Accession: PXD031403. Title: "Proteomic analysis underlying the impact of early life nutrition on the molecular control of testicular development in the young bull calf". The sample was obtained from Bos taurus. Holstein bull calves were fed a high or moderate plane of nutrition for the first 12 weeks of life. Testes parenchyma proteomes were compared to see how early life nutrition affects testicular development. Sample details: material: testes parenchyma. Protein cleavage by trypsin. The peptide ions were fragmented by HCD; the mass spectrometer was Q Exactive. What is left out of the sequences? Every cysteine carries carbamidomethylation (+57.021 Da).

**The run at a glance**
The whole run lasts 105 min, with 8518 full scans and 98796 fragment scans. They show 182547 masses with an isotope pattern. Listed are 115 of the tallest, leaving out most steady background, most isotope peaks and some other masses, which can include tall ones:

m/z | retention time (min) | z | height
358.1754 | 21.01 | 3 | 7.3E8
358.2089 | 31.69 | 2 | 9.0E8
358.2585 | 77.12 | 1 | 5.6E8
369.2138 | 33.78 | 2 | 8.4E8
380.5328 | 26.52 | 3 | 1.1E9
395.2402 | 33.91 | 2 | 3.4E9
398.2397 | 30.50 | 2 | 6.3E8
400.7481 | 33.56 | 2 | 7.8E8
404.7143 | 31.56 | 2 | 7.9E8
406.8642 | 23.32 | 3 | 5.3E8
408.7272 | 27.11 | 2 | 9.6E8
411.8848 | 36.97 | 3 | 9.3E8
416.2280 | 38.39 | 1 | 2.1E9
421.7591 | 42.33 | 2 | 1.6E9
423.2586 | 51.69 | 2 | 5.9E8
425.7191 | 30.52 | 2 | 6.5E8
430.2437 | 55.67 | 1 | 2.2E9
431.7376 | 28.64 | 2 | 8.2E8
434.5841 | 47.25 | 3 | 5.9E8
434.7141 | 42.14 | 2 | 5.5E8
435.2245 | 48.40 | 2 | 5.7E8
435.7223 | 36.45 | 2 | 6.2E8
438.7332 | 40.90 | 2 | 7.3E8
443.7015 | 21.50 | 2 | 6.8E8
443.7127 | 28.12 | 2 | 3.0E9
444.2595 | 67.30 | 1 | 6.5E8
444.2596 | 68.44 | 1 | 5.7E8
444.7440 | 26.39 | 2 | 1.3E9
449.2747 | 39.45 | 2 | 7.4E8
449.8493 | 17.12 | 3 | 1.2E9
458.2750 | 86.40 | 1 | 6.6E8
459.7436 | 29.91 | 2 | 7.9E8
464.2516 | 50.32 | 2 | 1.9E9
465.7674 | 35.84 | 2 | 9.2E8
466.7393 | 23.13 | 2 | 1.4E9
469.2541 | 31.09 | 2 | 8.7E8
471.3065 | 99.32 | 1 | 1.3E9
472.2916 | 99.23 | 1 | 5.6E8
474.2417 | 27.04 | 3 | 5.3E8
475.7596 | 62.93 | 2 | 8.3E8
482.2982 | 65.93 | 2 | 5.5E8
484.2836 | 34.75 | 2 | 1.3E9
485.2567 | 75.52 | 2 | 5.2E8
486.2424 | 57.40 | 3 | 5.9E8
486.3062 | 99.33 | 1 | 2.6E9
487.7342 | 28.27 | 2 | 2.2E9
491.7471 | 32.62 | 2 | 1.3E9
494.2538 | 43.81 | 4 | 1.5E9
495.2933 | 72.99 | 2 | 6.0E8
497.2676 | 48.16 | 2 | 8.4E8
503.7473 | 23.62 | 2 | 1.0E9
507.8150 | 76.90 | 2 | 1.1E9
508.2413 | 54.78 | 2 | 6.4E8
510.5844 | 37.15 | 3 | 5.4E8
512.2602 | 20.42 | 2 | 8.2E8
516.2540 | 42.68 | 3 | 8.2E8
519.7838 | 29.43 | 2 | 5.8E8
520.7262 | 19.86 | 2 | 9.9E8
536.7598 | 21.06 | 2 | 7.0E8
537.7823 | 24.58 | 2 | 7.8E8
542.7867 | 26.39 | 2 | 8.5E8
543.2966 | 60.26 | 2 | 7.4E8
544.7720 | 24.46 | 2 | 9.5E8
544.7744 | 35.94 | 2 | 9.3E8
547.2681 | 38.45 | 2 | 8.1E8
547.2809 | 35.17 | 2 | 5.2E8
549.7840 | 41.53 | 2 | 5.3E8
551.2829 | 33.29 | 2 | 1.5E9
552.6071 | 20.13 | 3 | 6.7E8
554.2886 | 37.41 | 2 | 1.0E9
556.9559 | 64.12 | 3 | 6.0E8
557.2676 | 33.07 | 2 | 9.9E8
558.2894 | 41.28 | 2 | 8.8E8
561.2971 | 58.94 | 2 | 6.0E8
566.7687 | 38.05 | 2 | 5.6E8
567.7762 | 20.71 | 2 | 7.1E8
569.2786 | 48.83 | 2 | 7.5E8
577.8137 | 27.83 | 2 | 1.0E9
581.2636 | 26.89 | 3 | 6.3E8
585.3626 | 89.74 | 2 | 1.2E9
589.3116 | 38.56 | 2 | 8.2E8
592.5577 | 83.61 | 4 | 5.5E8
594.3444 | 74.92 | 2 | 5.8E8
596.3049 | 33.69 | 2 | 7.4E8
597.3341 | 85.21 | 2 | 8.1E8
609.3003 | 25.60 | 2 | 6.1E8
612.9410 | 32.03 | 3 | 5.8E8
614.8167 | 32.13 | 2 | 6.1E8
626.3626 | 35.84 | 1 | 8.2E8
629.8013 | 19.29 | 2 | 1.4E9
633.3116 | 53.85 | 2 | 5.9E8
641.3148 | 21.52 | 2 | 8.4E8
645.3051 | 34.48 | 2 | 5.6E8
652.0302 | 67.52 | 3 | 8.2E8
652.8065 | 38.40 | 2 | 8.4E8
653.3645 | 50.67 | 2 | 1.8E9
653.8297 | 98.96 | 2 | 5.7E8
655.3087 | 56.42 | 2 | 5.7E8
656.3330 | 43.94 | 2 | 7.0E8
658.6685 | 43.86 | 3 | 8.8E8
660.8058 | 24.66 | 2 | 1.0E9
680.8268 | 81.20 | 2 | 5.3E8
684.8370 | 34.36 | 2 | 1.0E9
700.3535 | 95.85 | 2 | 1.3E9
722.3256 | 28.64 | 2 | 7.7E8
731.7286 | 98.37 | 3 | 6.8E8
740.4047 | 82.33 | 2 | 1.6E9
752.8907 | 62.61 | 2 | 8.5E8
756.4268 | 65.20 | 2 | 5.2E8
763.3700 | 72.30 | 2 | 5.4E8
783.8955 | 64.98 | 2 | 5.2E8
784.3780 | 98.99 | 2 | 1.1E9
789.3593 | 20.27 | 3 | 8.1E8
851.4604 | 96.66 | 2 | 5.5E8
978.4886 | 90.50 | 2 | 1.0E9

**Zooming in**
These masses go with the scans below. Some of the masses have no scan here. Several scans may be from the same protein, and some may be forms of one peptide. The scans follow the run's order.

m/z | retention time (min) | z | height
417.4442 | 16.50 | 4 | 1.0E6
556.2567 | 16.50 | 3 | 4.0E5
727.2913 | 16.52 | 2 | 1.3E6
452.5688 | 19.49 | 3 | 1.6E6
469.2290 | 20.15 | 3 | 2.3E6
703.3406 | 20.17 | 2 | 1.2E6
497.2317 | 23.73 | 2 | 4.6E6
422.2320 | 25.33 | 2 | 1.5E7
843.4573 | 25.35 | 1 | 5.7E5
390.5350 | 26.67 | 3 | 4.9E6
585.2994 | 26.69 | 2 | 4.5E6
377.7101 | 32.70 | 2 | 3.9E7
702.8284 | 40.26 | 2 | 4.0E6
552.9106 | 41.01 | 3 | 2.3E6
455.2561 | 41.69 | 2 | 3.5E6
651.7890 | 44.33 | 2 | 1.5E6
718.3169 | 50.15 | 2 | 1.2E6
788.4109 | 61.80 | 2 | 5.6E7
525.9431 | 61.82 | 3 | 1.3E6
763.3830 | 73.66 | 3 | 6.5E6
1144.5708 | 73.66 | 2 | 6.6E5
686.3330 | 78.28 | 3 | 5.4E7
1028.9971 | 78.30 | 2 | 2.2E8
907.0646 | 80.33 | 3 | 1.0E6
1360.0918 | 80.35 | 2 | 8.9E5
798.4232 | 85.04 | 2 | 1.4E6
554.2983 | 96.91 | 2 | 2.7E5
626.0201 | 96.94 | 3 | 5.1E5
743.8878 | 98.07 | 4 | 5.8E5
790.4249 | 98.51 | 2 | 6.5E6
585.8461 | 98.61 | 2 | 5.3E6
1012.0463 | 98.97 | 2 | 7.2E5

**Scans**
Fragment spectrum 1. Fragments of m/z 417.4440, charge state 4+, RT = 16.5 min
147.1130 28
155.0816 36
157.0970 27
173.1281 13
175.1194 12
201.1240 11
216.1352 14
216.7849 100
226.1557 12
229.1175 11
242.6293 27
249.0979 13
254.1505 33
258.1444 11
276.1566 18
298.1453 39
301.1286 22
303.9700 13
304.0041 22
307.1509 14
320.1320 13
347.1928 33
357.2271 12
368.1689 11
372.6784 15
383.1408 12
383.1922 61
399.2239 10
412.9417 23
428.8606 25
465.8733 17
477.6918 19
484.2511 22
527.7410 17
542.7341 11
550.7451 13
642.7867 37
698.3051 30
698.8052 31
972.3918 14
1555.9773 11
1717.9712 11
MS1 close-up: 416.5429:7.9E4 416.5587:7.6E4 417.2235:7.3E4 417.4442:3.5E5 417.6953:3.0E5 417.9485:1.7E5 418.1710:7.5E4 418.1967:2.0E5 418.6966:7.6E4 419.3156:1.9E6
Peptide call: PGVEPSKEDDEHAEK
Assignment confidence: very strong, 99%
Assigned peaks: 147.1130 is y1, 155.0816 is b2, 157.0970 is internal GV, 201.1240 is internal VE-CO, 216.1352 is internal SK, 226.1557 is a3, 229.1175 is internal VE, 242.6293 is y4++, 254.1505 is b3, 258.1444 is y2-H2O, 276.1566 is y2, 298.1453 is y5-H2O++, 307.1509 is y5++, 347.1928 is y3, 383.1922 is b4, 412.9417 is parent-H2O++++, 428.8606 is y11+++, 477.6918 is y8-H2O++, 484.2511 is y4, 527.7410 is b10++, 550.7451 is y9++, 642.7867 is y11++, 698.3051 is y12-H2O++, 698.8052 is y12-H2O++ isotope, 972.3918 is y8

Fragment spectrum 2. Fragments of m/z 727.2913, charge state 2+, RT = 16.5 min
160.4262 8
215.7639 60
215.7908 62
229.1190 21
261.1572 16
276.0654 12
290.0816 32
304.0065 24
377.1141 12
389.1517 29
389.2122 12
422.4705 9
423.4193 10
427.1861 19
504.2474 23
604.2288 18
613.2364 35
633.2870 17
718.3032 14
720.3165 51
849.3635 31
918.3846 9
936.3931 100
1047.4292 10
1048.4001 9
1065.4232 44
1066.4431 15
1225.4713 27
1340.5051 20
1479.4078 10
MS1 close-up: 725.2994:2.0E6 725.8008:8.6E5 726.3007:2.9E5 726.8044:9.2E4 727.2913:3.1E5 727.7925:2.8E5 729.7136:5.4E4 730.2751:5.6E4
Peptide call: LDCESESEDQNK
Assignment confidence: very strong, 99%
Assigned peaks: 229.1190 is b2, 261.1572 is y2, 276.0654 is internal DC, 290.0816 is internal CE, 377.1141 is internal CES, 389.1517 is b3, 389.2122 is y3, 504.2474 is y4, 604.2288 is y10-H2O++, 613.2364 is y10++, 633.2870 is y5, 720.3165 is y6, 849.3635 is y7, 918.3846 is y8-H2O, 936.3931 is y8, 1047.4292 is y9-H2O, 1048.4001 is y9-NH3, 1065.4232 is y9, 1225.4713 is y10, 1340.5051 is y11

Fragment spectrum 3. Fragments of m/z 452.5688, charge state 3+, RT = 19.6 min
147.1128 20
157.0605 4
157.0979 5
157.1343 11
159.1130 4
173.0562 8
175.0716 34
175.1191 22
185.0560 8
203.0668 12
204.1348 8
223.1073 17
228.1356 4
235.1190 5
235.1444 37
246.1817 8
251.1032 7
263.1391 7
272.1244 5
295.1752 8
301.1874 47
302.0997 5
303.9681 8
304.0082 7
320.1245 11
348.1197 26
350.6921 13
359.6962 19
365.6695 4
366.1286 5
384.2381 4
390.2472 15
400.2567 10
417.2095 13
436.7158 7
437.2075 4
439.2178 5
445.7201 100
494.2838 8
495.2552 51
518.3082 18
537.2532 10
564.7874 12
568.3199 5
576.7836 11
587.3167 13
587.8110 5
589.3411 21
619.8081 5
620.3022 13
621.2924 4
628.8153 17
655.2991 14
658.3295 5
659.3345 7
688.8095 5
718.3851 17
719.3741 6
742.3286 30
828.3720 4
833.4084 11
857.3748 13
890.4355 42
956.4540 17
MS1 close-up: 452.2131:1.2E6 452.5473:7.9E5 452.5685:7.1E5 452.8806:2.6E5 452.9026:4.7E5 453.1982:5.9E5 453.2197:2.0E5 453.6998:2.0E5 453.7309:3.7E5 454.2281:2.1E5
Peptide call: VQRPSEGSDVPGK
Assignment confidence: very strong, 99%
Assigned peaks: 147.1128 is y1, 204.1348 is y2, 228.1356 is b2, 301.1874 is y3, 384.2381 is b3, 400.2567 is y4, 564.7874 is y11++, 568.3199 is b5, 576.7836 is b11++, 619.8081 is y12-H2O++, 620.3022 is y12-NH3++, 628.8153 is y12++, 659.3345 is y7, 956.4540 is b9

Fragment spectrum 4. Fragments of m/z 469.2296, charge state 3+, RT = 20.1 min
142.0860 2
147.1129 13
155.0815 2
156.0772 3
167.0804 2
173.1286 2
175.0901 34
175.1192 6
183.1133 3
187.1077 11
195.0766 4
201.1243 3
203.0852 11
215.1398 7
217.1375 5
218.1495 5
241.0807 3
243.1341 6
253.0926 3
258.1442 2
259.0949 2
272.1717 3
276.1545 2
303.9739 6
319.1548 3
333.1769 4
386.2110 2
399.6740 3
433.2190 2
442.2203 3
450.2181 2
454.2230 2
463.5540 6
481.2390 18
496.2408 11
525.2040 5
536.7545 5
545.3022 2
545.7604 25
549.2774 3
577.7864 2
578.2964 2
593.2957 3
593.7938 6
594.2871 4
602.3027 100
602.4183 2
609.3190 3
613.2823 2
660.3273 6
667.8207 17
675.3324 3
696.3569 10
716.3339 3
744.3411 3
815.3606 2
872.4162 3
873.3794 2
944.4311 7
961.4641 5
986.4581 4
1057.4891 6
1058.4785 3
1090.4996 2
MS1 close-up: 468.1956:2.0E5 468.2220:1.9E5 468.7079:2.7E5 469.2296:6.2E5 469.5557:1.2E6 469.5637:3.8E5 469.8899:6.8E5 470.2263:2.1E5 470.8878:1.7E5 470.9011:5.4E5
Peptide call: AMLESEREQNAK
Assignment confidence: very strong, 99%
Assigned peaks: 147.1129 is y1, 175.0901 is a2, 201.1243 is y2-NH3, 203.0852 is b2, 215.1398 is internal LE-CO, 218.1495 is y2, 243.1341 is internal LE, 463.5540 is parent-NH3+++, 481.2390 is y8++, 536.7545 is y9-H2O++, 545.7604 is y9++, 593.2957 is y10-H2O++, 593.7938 is y10-NH3++, 602.3027 is y10++, 667.8207 is y11++, 961.4641 is y8

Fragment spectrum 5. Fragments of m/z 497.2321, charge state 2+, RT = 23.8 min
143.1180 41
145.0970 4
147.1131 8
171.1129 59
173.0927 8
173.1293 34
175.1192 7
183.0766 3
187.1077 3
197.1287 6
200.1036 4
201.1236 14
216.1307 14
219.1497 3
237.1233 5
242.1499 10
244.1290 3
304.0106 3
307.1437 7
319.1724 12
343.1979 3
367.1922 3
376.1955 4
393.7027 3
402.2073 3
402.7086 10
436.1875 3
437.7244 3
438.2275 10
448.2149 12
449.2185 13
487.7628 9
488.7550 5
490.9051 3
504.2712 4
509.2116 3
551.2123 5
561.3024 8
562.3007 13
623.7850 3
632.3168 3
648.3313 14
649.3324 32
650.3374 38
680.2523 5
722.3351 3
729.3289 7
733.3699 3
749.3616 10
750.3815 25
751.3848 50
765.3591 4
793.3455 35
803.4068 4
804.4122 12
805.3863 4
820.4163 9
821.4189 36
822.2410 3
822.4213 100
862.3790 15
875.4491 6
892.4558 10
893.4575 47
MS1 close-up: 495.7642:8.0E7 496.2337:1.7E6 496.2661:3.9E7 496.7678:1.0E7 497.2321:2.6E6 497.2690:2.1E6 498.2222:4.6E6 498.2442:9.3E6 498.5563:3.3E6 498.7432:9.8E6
Peptide call: TVLEDECK
Assignment confidence: strong, 90%
Assigned peaks: 147.1131 is y1, 173.1293 is a2, 201.1236 is b2, 307.1437 is y2, 436.1875 is y3, 551.2123 is y4, 680.2523 is y5, 793.3455 is y6
Probable co-eluting peptide: VAATSIEGSR (2+), giving 171.1129 is b2, 175.1192 is y1, 242.1499 is b3, 319.1724 is y3, 343.1979 is b4, 448.2149 is y4, 561.3024 is y5, 648.3313 is y6, 820.4163 is y8

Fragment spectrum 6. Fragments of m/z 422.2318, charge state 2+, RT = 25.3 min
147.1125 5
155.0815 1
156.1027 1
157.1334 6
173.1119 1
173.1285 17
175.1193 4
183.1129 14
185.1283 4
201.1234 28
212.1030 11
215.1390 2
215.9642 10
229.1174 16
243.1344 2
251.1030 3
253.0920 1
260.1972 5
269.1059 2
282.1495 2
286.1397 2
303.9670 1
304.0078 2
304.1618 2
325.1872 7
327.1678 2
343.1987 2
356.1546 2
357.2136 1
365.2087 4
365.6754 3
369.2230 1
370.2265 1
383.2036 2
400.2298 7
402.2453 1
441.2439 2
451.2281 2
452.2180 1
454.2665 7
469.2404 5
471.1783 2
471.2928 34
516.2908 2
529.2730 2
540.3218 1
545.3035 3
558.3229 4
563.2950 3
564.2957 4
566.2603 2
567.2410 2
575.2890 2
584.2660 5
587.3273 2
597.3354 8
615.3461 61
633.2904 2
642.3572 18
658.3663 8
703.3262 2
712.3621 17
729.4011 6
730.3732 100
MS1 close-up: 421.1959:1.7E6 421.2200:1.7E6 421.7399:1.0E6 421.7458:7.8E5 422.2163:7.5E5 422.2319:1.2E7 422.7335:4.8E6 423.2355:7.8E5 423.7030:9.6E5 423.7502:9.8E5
Peptide call: IDGSPNLK
Assignment confidence: very strong, 99%
Assigned peaks: 147.1125 is y1, 201.1234 is a2, 212.1030 is internal PN, 229.1174 is b2, 260.1972 is y2, 286.1397 is b3, 325.1872 is internal PNL, 356.1546 is internal GSPN, 357.2136 is y3-NH3, 452.2180 is b5-H2O, 454.2665 is y4-NH3, 471.2928 is y4, 558.3229 is y5, 566.2603 is b6-H2O, 567.2410 is b6-NH3, 584.2660 is b6, 597.3354 is y6-H2O, 615.3461 is y6, 712.3621 is y7-H2O, 730.3732 is y7
Probable co-eluting peptide: IAAANGIGR (2+), giving 175.1193 is y1, 185.1283 is b2, 402.2453 is y4, 441.2439 is b5, 516.2908 is y5, 587.3273 is y6, 658.3663 is y7, 729.4011 is y8

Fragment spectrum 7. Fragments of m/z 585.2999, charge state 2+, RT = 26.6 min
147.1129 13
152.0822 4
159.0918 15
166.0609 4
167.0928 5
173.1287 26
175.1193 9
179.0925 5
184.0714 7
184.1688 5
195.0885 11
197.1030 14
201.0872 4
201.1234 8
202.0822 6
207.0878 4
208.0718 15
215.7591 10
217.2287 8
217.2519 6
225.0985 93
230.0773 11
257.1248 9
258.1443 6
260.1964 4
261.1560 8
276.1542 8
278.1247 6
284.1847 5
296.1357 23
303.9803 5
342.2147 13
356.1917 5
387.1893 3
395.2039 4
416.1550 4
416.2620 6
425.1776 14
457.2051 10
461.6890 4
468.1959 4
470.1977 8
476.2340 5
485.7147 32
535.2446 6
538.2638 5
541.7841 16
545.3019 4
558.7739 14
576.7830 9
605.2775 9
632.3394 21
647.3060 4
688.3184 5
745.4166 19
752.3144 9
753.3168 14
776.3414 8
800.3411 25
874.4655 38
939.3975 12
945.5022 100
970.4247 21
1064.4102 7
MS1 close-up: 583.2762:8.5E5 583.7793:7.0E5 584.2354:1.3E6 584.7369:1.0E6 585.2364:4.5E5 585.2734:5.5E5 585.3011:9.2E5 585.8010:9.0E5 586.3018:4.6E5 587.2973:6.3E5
Peptide call: SHAELSEQIR
Assignment confidence: very strong, 99%
Assigned peaks: 173.1287 is internal LS-CO, 175.1193 is y1, 197.1030 is a2, 201.0872 is internal AE, 201.1234 is internal LS, 207.0878 is b2-H2O, 225.0985 is b2, 278.1247 is b3-H2O, 296.1357 is b3, 416.2620 is y3, 425.1776 is b4, 538.2638 is b5, 541.7841 is y9++, 545.3019 is y4, 576.7830 is parent-NH3++, 632.3394 is y5, 745.4166 is y6, 874.4655 is y7, 945.5022 is y8
Probable co-eluting peptide: NDWM(ox)EAEEK (2+), giving 147.1129 is y1, 230.0773 is b2, 276.1542 is y2, 416.1550 is b3, 476.2340 is y4, 605.2775 is y5, 752.3144 is y6

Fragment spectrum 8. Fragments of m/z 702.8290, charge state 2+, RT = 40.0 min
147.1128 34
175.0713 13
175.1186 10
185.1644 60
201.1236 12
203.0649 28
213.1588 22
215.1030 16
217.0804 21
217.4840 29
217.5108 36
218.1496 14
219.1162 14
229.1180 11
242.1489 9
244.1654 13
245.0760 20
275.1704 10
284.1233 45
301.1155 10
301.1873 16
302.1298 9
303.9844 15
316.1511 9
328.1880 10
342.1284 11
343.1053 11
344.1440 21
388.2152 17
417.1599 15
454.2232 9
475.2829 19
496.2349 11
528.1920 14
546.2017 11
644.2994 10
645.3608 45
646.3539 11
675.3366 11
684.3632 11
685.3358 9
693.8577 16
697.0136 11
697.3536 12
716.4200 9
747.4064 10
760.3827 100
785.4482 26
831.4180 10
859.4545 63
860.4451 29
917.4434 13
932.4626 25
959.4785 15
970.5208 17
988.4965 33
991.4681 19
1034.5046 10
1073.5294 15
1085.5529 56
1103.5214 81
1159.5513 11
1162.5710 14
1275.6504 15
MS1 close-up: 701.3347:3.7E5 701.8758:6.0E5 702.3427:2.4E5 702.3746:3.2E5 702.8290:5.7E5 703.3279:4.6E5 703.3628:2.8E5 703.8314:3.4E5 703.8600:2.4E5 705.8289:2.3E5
Peptide call: DSVDEVDGSISGPK
Assignment confidence: very strong, 99%
Assigned peaks: 147.1128 is y1, 175.0713 is a2, 201.1236 is internal SI, 203.0649 is b2, 215.1030 is internal VD, 217.0804 is internal DE-CO, 229.1180 is internal EV, 244.1654 is y2, 245.0760 is internal DE, 284.1233 is b3-H2O, 301.1873 is y3, 302.1298 is b3, 344.1440 is internal VDE, 388.2152 is y4, 417.1599 is b4, 528.1920 is b5-H2O, 546.2017 is b5, 645.3608 is y7, 760.3827 is y8, 859.4545 is y9, 988.4965 is y10, 1103.5214 is y11

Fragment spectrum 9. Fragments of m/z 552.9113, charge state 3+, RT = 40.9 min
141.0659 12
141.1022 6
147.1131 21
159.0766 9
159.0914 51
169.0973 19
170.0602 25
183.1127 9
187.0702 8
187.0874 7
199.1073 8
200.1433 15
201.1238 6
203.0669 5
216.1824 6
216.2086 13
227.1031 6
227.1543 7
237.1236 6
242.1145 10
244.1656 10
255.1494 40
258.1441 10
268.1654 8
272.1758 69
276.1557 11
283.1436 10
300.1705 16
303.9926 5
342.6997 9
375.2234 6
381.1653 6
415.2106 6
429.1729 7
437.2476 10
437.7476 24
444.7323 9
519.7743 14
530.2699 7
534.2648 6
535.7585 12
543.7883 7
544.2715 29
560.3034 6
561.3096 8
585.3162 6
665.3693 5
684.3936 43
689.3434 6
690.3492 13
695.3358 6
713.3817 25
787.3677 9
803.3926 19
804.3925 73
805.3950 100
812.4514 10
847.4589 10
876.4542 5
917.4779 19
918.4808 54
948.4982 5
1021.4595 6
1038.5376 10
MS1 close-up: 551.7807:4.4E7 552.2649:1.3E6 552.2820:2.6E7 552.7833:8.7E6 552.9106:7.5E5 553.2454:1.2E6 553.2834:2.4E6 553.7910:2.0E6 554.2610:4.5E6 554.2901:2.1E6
Peptide call: ADSDDDPEVGAGLHMK
Assignment confidence: strong, 90%
Assigned peaks: 147.1131 is y1, 159.0766 is a2, 187.0702 is b2, 415.2106 is y3, 519.7743 is y10++, 585.3162 is y5, 713.3817 is y7, 812.4514 is y8, 1038.5376 is y10
Probable co-eluting peptide: WLNENAVEK (2+), giving 276.1557 is y2, 300.1705 is b2, 375.2234 is y3, 560.3034 is y5, 689.3434 is y6, 803.3926 is y7

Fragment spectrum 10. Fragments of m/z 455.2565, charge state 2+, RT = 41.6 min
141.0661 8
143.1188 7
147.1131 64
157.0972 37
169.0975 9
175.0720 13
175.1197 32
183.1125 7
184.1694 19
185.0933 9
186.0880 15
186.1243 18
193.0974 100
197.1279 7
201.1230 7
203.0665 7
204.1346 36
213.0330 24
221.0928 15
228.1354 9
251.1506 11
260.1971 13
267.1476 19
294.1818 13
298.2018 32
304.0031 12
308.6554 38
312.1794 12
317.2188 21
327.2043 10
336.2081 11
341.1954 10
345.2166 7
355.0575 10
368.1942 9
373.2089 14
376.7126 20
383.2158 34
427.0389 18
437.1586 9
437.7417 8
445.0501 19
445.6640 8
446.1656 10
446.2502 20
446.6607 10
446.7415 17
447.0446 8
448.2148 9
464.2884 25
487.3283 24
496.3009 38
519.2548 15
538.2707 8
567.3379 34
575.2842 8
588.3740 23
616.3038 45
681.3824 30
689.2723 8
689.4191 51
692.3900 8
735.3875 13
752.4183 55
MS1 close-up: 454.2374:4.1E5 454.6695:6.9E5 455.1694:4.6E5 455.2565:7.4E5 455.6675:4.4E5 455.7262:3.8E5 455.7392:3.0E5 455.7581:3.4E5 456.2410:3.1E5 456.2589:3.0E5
Peptide call: GYTTGLIGK
Assignment confidence: very strong, 99%
Assigned peaks: 147.1131 is y1, 186.1243 is y2-H2O, 193.0974 is a2, 204.1346 is y2, 221.0928 is b2, 317.2188 is y3, 336.2081 is y7-H2O++, 345.2166 is y7++, 373.2089 is internal TTGL, 446.2502 is parent-H2O++, 446.7415 is parent-NH3++, 487.3283 is y5, 575.2842 is b6-H2O, 588.3740 is y6, 689.4191 is y7

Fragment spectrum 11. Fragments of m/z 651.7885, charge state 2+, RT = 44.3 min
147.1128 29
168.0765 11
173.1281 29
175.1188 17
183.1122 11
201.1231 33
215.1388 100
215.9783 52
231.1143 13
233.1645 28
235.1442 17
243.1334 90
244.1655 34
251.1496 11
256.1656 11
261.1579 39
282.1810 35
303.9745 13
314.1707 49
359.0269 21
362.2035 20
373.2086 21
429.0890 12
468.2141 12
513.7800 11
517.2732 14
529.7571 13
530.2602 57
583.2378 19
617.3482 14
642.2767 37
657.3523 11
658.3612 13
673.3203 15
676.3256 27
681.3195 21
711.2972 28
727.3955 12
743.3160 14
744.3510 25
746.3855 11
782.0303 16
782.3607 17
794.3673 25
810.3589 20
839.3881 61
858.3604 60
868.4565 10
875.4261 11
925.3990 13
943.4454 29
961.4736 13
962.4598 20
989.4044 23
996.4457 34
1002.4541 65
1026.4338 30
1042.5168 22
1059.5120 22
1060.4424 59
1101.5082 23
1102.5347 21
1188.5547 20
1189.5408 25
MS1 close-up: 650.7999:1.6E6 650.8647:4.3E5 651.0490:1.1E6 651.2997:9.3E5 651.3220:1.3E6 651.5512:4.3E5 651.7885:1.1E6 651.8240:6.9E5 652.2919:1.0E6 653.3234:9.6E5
Peptide call: LEAMFQDM(ox)SSK
Assignment confidence: very strong, 99%
Assigned peaks: 147.1128 is y1, 215.1388 is a2, 243.1334 is b2, 314.1707 is b3, 468.2141 is y4, 583.2378 is y5, 711.2972 is y6, 794.3673 is y7-CH4SO, 858.3604 is y7, 989.4044 is y8, 996.4457 is y9-CH4SO, 1060.4424 is y9
Probable co-eluting peptide: ISVYYNEATGGK (2+), giving 201.1231 is b2, 261.1579 is y3, 362.2035 is y4, 676.3256 is y7, 839.3881 is y8, 1002.4541 is y9, 1188.5547 is y11

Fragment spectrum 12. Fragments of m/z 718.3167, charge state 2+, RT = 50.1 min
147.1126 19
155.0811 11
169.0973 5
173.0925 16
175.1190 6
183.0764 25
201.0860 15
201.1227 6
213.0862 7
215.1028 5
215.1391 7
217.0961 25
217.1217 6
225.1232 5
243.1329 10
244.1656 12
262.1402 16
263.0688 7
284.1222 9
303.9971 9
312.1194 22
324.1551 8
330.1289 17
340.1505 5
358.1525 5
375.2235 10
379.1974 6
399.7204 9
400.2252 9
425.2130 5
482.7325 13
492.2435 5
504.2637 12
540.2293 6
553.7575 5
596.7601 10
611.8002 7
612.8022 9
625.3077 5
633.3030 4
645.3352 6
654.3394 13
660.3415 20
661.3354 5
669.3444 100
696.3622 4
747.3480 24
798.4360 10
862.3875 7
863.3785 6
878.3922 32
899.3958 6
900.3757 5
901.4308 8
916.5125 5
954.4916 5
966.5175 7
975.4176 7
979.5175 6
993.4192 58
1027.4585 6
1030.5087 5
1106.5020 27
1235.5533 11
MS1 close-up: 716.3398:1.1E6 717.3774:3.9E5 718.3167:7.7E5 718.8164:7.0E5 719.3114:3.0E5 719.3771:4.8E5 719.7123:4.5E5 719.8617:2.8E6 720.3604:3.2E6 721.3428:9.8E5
Peptide call: EAELDMNEELDK
Assignment confidence: very strong, 99%
Assigned peaks: 147.1126 is y1, 173.0925 is a2, 183.0764 is b2-H2O, 201.0860 is b2, 215.1391 is internal EL-CO, 225.1232 is internal EL-H2O, 243.1329 is internal EL, 262.1402 is y2, 312.1194 is b3-H2O, 330.1289 is b3, 375.2235 is y3, 504.2637 is y4, 540.2293 is b5-H2O, 553.7575 is y9++, 633.3030 is y5, 747.3480 is y6, 878.3922 is y7, 975.4176 is y8-H2O, 993.4192 is y8, 1106.5020 is y9, 1235.5533 is y10

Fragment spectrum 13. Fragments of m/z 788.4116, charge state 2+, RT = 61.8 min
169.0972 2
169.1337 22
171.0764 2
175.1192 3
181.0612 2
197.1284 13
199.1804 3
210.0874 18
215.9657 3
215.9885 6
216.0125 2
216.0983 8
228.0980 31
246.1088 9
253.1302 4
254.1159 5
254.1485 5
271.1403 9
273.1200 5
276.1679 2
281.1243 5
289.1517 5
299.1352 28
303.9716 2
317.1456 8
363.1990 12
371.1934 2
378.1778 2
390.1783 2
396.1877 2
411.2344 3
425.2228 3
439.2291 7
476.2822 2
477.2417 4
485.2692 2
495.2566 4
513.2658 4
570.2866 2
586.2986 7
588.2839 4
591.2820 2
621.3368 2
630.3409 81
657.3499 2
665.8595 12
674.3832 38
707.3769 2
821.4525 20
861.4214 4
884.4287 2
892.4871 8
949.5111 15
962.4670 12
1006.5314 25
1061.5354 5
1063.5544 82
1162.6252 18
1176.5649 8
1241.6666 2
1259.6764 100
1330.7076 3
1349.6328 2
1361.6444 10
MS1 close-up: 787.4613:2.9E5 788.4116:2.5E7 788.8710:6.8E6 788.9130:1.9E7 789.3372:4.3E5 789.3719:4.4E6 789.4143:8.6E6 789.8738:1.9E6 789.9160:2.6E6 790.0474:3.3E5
Peptide call: GSTAPVGGGAFPTISTR
Assignment confidence: very strong, 99%
Assigned peaks: 169.0972 is internal AP, 169.1337 is internal PV-CO, 175.1192 is y1, 197.1284 is internal PV, 228.0980 is b3-H2O, 246.1088 is b3, 254.1485 is internal PVG, 271.1403 is internal VGGG, 276.1679 is y2, 289.1517 is a4, 299.1352 is b4-H2O, 317.1456 is b4, 363.1990 is y3, 396.1877 is b5-H2O, 439.2291 is internal PVGGGA, 476.2822 is y4, 485.2692 is a6, 495.2566 is b6-H2O, 513.2658 is b6, 570.2866 is b7, 621.3368 is y13-H2O++, 630.3409 is y13++, 665.8595 is y14++, 674.3832 is y6, 707.3769 is y15-H2O++, 821.4525 is y7, 884.4287 is b11-H2O, 892.4871 is y8, 949.5111 is y9, 1006.5314 is y10, 1063.5544 is y11, 1162.6252 is y12, 1241.6666 is y13-H2O, 1259.6764 is y13, 1330.7076 is y14

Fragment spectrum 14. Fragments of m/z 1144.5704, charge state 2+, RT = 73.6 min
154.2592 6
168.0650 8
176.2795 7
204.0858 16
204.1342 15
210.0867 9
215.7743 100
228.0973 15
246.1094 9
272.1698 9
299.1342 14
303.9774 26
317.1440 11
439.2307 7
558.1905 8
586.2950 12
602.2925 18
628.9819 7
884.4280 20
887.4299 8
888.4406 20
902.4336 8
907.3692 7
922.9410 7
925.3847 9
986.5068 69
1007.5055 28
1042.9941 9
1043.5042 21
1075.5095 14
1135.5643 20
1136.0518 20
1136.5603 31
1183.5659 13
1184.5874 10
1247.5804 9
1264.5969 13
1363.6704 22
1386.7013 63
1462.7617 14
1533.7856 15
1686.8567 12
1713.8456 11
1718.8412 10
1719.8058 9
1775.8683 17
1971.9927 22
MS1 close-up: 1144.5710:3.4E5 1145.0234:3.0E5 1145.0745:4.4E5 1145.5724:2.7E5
Compared with scan 13, this peptide measures about 712.32 Da heavier. Recurring here: that scan's b3 and b4. Shifted by that mass: scan 13's y1 to 887.4299 (y7 here), y3 to 1075.5095 (y9 here), y6 to 1386.7013 (y12 here), y7 to 1533.7856 (y13 here), y10 to 1718.8412 (y16 here).
Peptide call: GSTAPVGGGAFPTISTREPWDGK
Assignment confidence: strong, 90%
Assigned peaks: 204.1342 is y2, 228.0973 is b3-H2O, 246.1094 is b3, 299.1342 is b4-H2O, 317.1440 is b4, 439.2307 is internal PVGGGA, 602.2925 is y5, 884.4280 is b11-H2O, 887.4299 is y7, 888.4406 is y17++, 902.4336 is b11, 986.5068 is y19++, 1042.9941 is b21++, 1043.5042 is b21++ isotope, 1075.5095 is y9, 1135.5643 is parent-H2O++, 1136.0518 is parent-NH3++, 1136.5603 is parent-NH3++ isotope, 1386.7013 is y12, 1533.7856 is y13, 1686.8567 is b18, 1718.8412 is y16, 1775.8683 is y17, 1971.9927 is y19

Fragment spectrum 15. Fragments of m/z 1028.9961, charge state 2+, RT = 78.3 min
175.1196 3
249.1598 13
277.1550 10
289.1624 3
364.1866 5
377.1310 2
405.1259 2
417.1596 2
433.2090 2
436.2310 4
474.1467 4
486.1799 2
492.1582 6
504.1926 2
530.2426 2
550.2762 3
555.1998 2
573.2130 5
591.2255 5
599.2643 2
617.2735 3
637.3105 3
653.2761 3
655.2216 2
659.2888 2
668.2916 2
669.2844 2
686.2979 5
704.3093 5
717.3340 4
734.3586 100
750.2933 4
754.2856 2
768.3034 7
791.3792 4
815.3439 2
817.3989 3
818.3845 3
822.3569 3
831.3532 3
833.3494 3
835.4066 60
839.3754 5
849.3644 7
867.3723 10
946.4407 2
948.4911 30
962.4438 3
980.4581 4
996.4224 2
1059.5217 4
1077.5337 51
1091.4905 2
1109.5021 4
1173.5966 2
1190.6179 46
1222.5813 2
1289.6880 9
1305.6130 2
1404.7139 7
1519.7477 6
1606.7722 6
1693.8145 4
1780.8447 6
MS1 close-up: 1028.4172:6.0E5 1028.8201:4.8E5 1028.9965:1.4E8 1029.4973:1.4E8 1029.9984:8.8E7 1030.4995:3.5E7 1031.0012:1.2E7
Peptide call: LYSSSDDVIELTPSNFNR
Assignment confidence: very strong, 99%
Assigned peaks: 175.1196 is y1, 249.1598 is a2, 277.1550 is b2, 289.1624 is y2, 364.1866 is b3, 377.1310 is internal SSSD, 405.1259 is internal SSDD, 417.1596 is internal SDDV, 433.2090 is b4-H2O, 436.2310 is y3, 550.2762 is y4, 637.3105 is y5, 653.2761 is b6, 717.3340 is y6-NH3, 734.3586 is y6, 750.2933 is b7-H2O, 768.3034 is b7, 817.3989 is y7-H2O, 818.3845 is y7-NH3, 835.4066 is y7, 839.3754 is a8, 849.3644 is b8-H2O, 867.3723 is b8, 948.4911 is y8, 962.4438 is b9-H2O, 980.4581 is b9, 1059.5217 is y9-H2O, 1077.5337 is y9, 1091.4905 is b10-H2O, 1109.5021 is b10, 1173.5966 is y10-NH3, 1190.6179 is y10, 1222.5813 is b11, 1289.6880 is y11, 1305.6130 is b12-H2O, 1404.7139 is y12, 1519.7477 is y13, 1606.7722 is y14, 1693.8145 is y15, 1780.8447 is y16

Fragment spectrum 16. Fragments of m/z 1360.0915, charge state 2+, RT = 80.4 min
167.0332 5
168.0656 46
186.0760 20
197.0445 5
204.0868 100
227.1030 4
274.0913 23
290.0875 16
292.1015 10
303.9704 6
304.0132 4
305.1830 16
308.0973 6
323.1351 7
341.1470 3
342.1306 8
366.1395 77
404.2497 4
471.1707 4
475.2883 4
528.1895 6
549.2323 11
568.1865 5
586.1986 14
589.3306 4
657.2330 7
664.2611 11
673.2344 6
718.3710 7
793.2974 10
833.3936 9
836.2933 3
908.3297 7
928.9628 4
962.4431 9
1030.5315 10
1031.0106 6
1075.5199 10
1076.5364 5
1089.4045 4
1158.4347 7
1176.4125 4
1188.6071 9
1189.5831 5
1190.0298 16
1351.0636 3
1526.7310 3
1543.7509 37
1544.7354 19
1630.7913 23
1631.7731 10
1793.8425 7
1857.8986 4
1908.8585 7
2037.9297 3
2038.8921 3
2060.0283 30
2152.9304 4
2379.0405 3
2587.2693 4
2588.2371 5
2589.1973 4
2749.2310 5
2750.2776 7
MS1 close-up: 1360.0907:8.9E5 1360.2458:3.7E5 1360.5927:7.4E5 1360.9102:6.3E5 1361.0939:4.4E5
Peptide call: EPNPEDEDYSPEELLEDENAVSAK
Assignment confidence: very strong, 99%
Assigned peaks: 227.1030 is b2, 305.1830 is y3, 323.1351 is b3-H2O, 341.1470 is b3, 342.1306 is internal PED, 404.2497 is y4, 471.1707 is internal PEDE, 475.2883 is y5, 549.2323 is b5-H2O, 586.1986 is internal PEDED, 589.3306 is y6, 664.2611 is b6-H2O, 718.3710 is y7, 793.2974 is b7-H2O, 833.3936 is y8, 908.3297 is b8-H2O, 962.4431 is y9, 1075.5199 is y10, 1089.4045 is b9, 1158.4347 is b10-H2O, 1176.4125 is b10, 1188.6071 is y11, 1190.0298 is y21++, 1351.0636 is parent-H2O++, 1526.7310 is y14-NH3, 1543.7509 is y14, 1630.7913 is y15, 1793.8425 is y16, 1908.8585 is y17, 2037.9297 is y18, 2152.9304 is y19, 2379.0405 is y21

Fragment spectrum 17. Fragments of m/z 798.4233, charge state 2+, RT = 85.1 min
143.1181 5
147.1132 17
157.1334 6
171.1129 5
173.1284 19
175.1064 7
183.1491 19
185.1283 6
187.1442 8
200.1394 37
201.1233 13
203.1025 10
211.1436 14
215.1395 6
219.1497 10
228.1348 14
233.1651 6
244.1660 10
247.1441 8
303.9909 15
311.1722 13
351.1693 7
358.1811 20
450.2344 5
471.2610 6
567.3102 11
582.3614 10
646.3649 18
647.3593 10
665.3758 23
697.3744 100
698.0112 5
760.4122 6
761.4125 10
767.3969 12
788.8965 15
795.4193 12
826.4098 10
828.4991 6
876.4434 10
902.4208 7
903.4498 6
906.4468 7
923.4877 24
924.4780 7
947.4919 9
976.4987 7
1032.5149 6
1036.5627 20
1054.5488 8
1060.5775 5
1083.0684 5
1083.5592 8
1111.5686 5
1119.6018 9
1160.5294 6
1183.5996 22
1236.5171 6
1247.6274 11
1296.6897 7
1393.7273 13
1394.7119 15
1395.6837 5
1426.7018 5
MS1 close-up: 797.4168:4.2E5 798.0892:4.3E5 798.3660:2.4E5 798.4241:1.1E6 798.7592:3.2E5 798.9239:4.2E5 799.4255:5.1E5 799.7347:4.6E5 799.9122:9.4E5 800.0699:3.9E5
Peptide call: TTPLM(ox)LQEVSSFVK
Assignment confidence: very strong, 99%
Assigned peaks: 147.1132 is y1, 175.1064 is a2, 203.1025 is b2, 358.1811 is internal PLM(ox), 471.2610 is internal PLM(ox)L, 567.3102 is y5, 665.3758 is y12-CH4SO++, 697.3744 is y12++, 795.4193 is y7, 906.4468 is y8-NH3, 923.4877 is y8, 1036.5627 is y9, 1119.6018 is y10-CH4SO, 1183.5996 is y10, 1296.6897 is y11, 1393.7273 is y12

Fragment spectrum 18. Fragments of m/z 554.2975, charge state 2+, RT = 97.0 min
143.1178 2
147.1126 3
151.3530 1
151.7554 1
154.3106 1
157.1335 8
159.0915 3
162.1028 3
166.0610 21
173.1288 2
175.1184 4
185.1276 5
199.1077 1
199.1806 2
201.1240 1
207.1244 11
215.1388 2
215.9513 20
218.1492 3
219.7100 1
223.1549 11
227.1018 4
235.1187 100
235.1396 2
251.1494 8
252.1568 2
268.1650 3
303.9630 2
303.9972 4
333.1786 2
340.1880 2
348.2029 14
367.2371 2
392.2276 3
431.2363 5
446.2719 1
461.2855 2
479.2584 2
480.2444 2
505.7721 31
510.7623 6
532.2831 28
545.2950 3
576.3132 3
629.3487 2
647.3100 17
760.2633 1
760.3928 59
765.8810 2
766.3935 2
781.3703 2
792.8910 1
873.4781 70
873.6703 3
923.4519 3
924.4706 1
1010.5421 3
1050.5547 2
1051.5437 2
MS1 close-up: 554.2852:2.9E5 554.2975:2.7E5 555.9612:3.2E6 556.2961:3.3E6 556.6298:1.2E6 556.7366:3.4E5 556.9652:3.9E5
Peptide call: PHILDTGAAGR
Assignment confidence: very strong, 99%
Assigned peaks: 175.1184 is y1, 207.1244 is a2, 223.1549 is internal HI-CO, 235.1187 is b2, 251.1494 is internal HI, 348.2029 is b3, 431.2363 is y5, 461.2855 is b4, 479.2584 is internal HILD, 505.7721 is y10++, 532.2831 is y6, 545.2950 is parent-H2O++, 576.3132 is b5, 647.3100 is y7, 760.3928 is y8, 873.4781 is y9, 1010.5421 is y10

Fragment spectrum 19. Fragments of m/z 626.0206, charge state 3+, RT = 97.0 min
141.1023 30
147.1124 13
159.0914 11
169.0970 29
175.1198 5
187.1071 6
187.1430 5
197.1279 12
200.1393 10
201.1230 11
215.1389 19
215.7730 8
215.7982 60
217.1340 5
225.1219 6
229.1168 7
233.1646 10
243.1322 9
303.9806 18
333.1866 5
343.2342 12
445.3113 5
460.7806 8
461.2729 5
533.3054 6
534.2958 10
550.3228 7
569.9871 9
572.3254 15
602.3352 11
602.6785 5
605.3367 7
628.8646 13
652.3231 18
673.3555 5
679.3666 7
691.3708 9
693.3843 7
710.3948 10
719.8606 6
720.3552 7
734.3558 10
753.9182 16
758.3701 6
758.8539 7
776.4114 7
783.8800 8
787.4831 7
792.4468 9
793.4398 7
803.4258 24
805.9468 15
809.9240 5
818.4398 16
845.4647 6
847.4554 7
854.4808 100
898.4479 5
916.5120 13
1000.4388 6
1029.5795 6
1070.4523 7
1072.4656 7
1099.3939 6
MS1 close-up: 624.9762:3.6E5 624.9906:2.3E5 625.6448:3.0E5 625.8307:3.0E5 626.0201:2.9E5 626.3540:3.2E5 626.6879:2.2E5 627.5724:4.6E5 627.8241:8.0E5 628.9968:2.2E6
Peptide call: APPPELLEIINEDVAKK
Assignment confidence: very strong, 99%
Assigned peaks: 141.1023 is a2, 147.1124 is y1, 169.0970 is b2, 445.3113 is y4, 534.2958 is internal PPPEL, 550.3228 is internal PPELL, 569.9871 is y15+++, 602.3352 is y16+++, 605.3367 is b6, 679.3666 is internal PPELLE, 803.4258 is y7, 805.9468 is y14++, 845.4647 is y15-H2O++, 847.4554 is b8, 854.4808 is y15++, 916.5120 is y8, 1029.5795 is y9

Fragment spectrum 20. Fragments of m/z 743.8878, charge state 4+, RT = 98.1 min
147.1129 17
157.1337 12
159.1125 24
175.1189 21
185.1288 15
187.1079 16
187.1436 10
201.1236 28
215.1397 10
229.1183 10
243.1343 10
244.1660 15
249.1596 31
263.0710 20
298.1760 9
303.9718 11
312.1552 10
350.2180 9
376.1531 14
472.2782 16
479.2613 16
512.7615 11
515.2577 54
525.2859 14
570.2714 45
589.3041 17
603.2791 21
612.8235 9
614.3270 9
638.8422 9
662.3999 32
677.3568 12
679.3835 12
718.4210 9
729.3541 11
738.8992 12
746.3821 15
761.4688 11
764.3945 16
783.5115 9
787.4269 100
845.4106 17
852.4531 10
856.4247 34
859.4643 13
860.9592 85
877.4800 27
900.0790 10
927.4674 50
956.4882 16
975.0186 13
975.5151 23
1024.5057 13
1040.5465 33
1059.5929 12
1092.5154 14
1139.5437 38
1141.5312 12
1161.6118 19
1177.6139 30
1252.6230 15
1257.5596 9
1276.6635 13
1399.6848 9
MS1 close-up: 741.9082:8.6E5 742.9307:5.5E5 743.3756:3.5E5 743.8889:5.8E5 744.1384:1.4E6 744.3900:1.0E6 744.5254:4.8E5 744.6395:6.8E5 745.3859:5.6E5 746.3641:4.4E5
Peptide call: VIHEPTSLM(ox)DIFPTVVHLAGGQVPQDR
Assignment confidence: very strong, 99%
Assigned peaks: 157.1337 is internal LA-CO, 175.1189 is y1, 185.1288 is internal LA, 201.1236 is internal SL, 229.1183 is internal DI, 263.0710 is internal M(ox)D, 298.1760 is internal PTV, 350.2180 is b3, 376.1531 is internal LM(ox)D, 479.2613 is b4, 512.7615 is b9++, 515.2577 is y4, 525.2859 is y15+++, 570.2714 is b10++, 589.3041 is y11++, 614.3270 is y5, 638.8422 is y12++, 677.3568 is b6, 738.8992 is y14++, 746.3821 is b7-H2O, 764.3945 is b7, 787.4269 is y15++, 852.4531 is b24+++, 856.4247 is y8, 859.4643 is b8-H2O, 860.9592 is y16++, 877.4800 is b8, 927.4674 is y9, 975.0186 is y18++, 975.5151 is y18++ isotope, 1024.5057 is b9, 1040.5465 is y10, 1139.5437 is b10, 1177.6139 is y11, 1252.6230 is b11, 1276.6635 is y12, 1399.6848 is b12

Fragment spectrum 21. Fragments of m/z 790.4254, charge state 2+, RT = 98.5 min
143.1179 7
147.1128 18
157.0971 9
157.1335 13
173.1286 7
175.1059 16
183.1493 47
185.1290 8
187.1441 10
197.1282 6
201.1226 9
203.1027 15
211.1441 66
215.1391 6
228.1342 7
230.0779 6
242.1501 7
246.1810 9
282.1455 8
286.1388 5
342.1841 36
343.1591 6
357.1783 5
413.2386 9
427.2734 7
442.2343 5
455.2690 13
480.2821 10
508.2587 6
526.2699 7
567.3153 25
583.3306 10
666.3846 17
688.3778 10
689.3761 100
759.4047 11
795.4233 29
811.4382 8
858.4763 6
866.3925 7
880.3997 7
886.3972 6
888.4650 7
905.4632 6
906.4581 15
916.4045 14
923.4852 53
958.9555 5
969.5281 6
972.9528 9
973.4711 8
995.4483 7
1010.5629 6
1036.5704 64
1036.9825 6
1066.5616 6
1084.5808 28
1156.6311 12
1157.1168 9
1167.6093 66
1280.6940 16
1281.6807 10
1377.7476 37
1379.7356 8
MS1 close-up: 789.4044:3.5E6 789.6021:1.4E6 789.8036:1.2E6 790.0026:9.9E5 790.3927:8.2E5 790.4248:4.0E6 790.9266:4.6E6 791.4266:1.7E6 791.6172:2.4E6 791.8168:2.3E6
Against scan 17, the neutral mass is about 16.00 Da lighter. Shared peaks include scan 17's b2, y1, y5, y7, y8 and y9. Moved by the same mass, divided by the ion's charge: scan 17's y10 to 1167.6093, y11 to 1280.6940, y12 to 1377.7476, y12++ to 689.3761.
Peptide call: TTPLMLQEVSSFVK
Assignment confidence: very strong, 99%
Assigned peaks: 147.1128 is y1, 175.1059 is a2, 183.1493 is internal PL-CO, 203.1027 is b2, 211.1441 is internal PL, 242.1501 is internal LQ, 246.1810 is y2, 282.1455 is b3-H2O, 342.1841 is internal PLM, 357.1783 is internal QEV, 413.2386 is b4, 455.2690 is internal PLML, 480.2821 is y4, 526.2699 is b5-H2O, 567.3153 is y5, 583.3306 is internal PLMLQ, 666.3846 is y6, 689.3761 is y12++, 795.4233 is y7, 906.4581 is y8-NH3, 923.4852 is y8, 1036.5704 is y9, 1167.6093 is y10, 1280.6940 is y11, 1377.7476 is y12

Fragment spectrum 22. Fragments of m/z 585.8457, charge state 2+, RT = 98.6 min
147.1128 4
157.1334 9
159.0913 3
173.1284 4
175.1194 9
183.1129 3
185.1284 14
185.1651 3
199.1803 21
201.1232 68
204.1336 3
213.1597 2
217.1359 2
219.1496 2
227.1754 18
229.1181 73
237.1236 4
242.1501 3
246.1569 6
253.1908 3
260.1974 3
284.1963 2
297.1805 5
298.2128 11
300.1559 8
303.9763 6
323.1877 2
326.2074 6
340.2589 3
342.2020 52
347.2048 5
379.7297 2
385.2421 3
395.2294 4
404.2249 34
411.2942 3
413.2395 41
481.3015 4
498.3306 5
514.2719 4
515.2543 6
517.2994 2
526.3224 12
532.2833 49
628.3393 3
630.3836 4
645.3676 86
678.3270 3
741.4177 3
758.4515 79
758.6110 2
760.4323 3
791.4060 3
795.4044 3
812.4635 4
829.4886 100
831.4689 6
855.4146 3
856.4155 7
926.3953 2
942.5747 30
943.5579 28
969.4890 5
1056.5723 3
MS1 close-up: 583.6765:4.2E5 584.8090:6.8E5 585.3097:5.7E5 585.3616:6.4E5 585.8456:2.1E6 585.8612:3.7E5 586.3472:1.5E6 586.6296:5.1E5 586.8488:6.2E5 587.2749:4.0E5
Peptide call: DLLALLQGTAR
Assignment confidence: very strong, 99%
Assigned peaks: 157.1334 is internal LA-CO, 175.1194 is y1, 185.1284 is internal LA, 199.1803 is internal LL-CO, 201.1232 is a2, 227.1754 is internal LL, 229.1181 is b2, 242.1501 is internal LQ, 246.1569 is y2, 298.2128 is internal LLA, 323.1877 is y6++, 342.2020 is b3, 347.2048 is y3, 379.7297 is y7++, 385.2421 is a4, 395.2294 is b4-H2O, 404.2249 is y4, 411.2942 is internal LLAL, 413.2395 is b4, 498.3306 is a5, 514.2719 is y5-H2O, 515.2543 is y5-NH3, 526.3224 is b5, 532.2833 is y5, 628.3393 is y6-NH3, 645.3676 is y6, 741.4177 is y7-NH3, 758.4515 is y7, 812.4635 is y8-NH3, 829.4886 is y8, 942.5747 is y9

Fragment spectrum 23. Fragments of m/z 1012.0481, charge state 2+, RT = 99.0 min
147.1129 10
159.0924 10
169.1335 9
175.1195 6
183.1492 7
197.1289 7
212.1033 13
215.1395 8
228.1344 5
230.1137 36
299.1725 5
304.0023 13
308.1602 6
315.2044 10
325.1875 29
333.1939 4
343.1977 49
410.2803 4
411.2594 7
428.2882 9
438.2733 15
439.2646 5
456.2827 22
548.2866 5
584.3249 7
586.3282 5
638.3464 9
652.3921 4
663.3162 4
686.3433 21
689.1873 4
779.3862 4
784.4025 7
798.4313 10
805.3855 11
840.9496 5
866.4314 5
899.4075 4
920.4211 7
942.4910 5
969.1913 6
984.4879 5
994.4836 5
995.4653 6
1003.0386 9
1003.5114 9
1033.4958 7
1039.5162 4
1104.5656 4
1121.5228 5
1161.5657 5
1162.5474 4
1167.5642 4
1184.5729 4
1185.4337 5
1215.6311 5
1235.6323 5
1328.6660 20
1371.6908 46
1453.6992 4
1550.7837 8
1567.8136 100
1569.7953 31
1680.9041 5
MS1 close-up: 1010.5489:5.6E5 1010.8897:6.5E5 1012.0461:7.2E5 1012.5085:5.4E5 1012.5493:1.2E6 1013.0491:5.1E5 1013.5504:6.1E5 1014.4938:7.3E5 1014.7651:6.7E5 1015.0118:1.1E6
Peptide call: QTLIPVPLQLDAADNTWK
Assignment confidence: very strong, 99%
Assigned peaks: 147.1129 is y1, 159.0924 is immonium W, 169.1335 is internal PV-CO, 197.1289 is internal PV, 212.1033 is b2-H2O, 215.1395 is internal TL, 230.1137 is b2, 315.2044 is a3, 325.1875 is b3-H2O, 333.1939 is y2, 343.1977 is b3, 428.2882 is a4, 438.2733 is b4-H2O, 456.2827 is b4, 548.2866 is y4, 652.3921 is b6, 663.3162 is y5, 686.3433 is y12++, 784.4025 is y14++, 805.3855 is y7, 840.9496 is y15++, 920.4211 is y8, 1003.0386 is parent-H2O++, 1033.4958 is y9, 1161.5657 is y10, 1371.6908 is y12, 1550.7837 is y14-NH3, 1567.8136 is y14, 1680.9041 is y15

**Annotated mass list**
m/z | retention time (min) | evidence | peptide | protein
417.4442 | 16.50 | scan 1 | PGVEPSKEDDEHAEK | MIA3
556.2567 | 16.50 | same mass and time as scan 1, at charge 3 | PGVEPSKEDDEHAEK | MIA3
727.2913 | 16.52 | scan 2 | LDCESESEDQNK | MIA3
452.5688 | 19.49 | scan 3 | VQRPSEGSDVPGK | MIA3
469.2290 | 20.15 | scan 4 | AMLESEREQNAK | MIA3
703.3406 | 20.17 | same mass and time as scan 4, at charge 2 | AMLESEREQNAK | MIA3
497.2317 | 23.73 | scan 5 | TVLEDECK | MIA3
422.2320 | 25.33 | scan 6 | IDGSPNLK | ATP1B3
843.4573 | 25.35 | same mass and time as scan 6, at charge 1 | IDGSPNLK | ATP1B3
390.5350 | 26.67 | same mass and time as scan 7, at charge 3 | SHAELSEQIR | MIA3
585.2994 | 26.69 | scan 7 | SHAELSEQIR | MIA3
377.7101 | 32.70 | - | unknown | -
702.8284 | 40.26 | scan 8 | DSVDEVDGSISGPK | MIA3
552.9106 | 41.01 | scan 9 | ADSDDDPEVGAGLHMK | MIA3
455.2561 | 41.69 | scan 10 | GYTTGLIGK | ARSL
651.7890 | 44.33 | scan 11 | LEAMFQDM(ox)SSK | MIA3
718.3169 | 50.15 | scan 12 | EAELDMNEELDK | PAFAH1B1
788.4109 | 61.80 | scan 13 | GSTAPVGGGAFPTISTR | PDIA6
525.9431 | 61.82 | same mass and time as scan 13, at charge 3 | GSTAPVGGGAFPTISTR | PDIA6
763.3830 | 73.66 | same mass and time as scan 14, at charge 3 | GSTAPVGGGAFPTISTREPWDGK | PDIA6
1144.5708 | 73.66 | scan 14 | GSTAPVGGGAFPTISTREPWDGK | PDIA6
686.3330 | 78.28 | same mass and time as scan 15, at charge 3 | LYSSSDDVIELTPSNFNR | PDIA6
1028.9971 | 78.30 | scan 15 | LYSSSDDVIELTPSNFNR | PDIA6
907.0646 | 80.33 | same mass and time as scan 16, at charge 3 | EPNPEDEDYSPEELLEDENAVSAK | MIA3
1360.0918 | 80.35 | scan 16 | EPNPEDEDYSPEELLEDENAVSAK | MIA3
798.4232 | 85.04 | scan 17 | TTPLM(ox)LQEVSSFVK | ARSL
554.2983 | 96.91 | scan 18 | PHILDTGAAGR | PDIA6
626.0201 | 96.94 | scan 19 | APPPELLEIINEDVAKK | PDIA6
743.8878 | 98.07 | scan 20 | VIHEPTSLM(ox)DIFPTVVHLAGGQVPQDR | ARSL
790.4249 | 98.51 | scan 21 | TTPLMLQEVSSFVK | ARSL
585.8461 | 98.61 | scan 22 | DLLALLQGTAR | ARSL
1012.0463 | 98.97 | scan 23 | QTLIPVPLQLDAADNTWK | ARSL

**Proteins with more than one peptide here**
- Scans 1, 2, 3, 4, 5, 7, 8, 9, 11 and 16: 10 peptides of Transport and Golgi organization protein 1 homolog (MIA3, Q0VC16). These scans cover residues 446-461, 591-604, 712-735, 818-830, 868-882, 945-955, 1285-1296, 1370-1379, 1412-1423 and 1504-1511 of its 1905 residues.
- Scans 10, 17, 20, 21, 22 and 23: 5 peptides of Arylsulfatase L (ARSL, A0AAA9SHX7). These scans cover residues 133-141, 268-281, 401-427, 433-443 and 547-564 of its 586 residues.
- Scans 13, 14, 15, 18 and 19: 5 peptides of Protein disulfide-isomerase A6 (PDIA6, A6QNL5). These scans cover residues 33-50, 286-302, 316-326 and 406-428 of its 453 residues.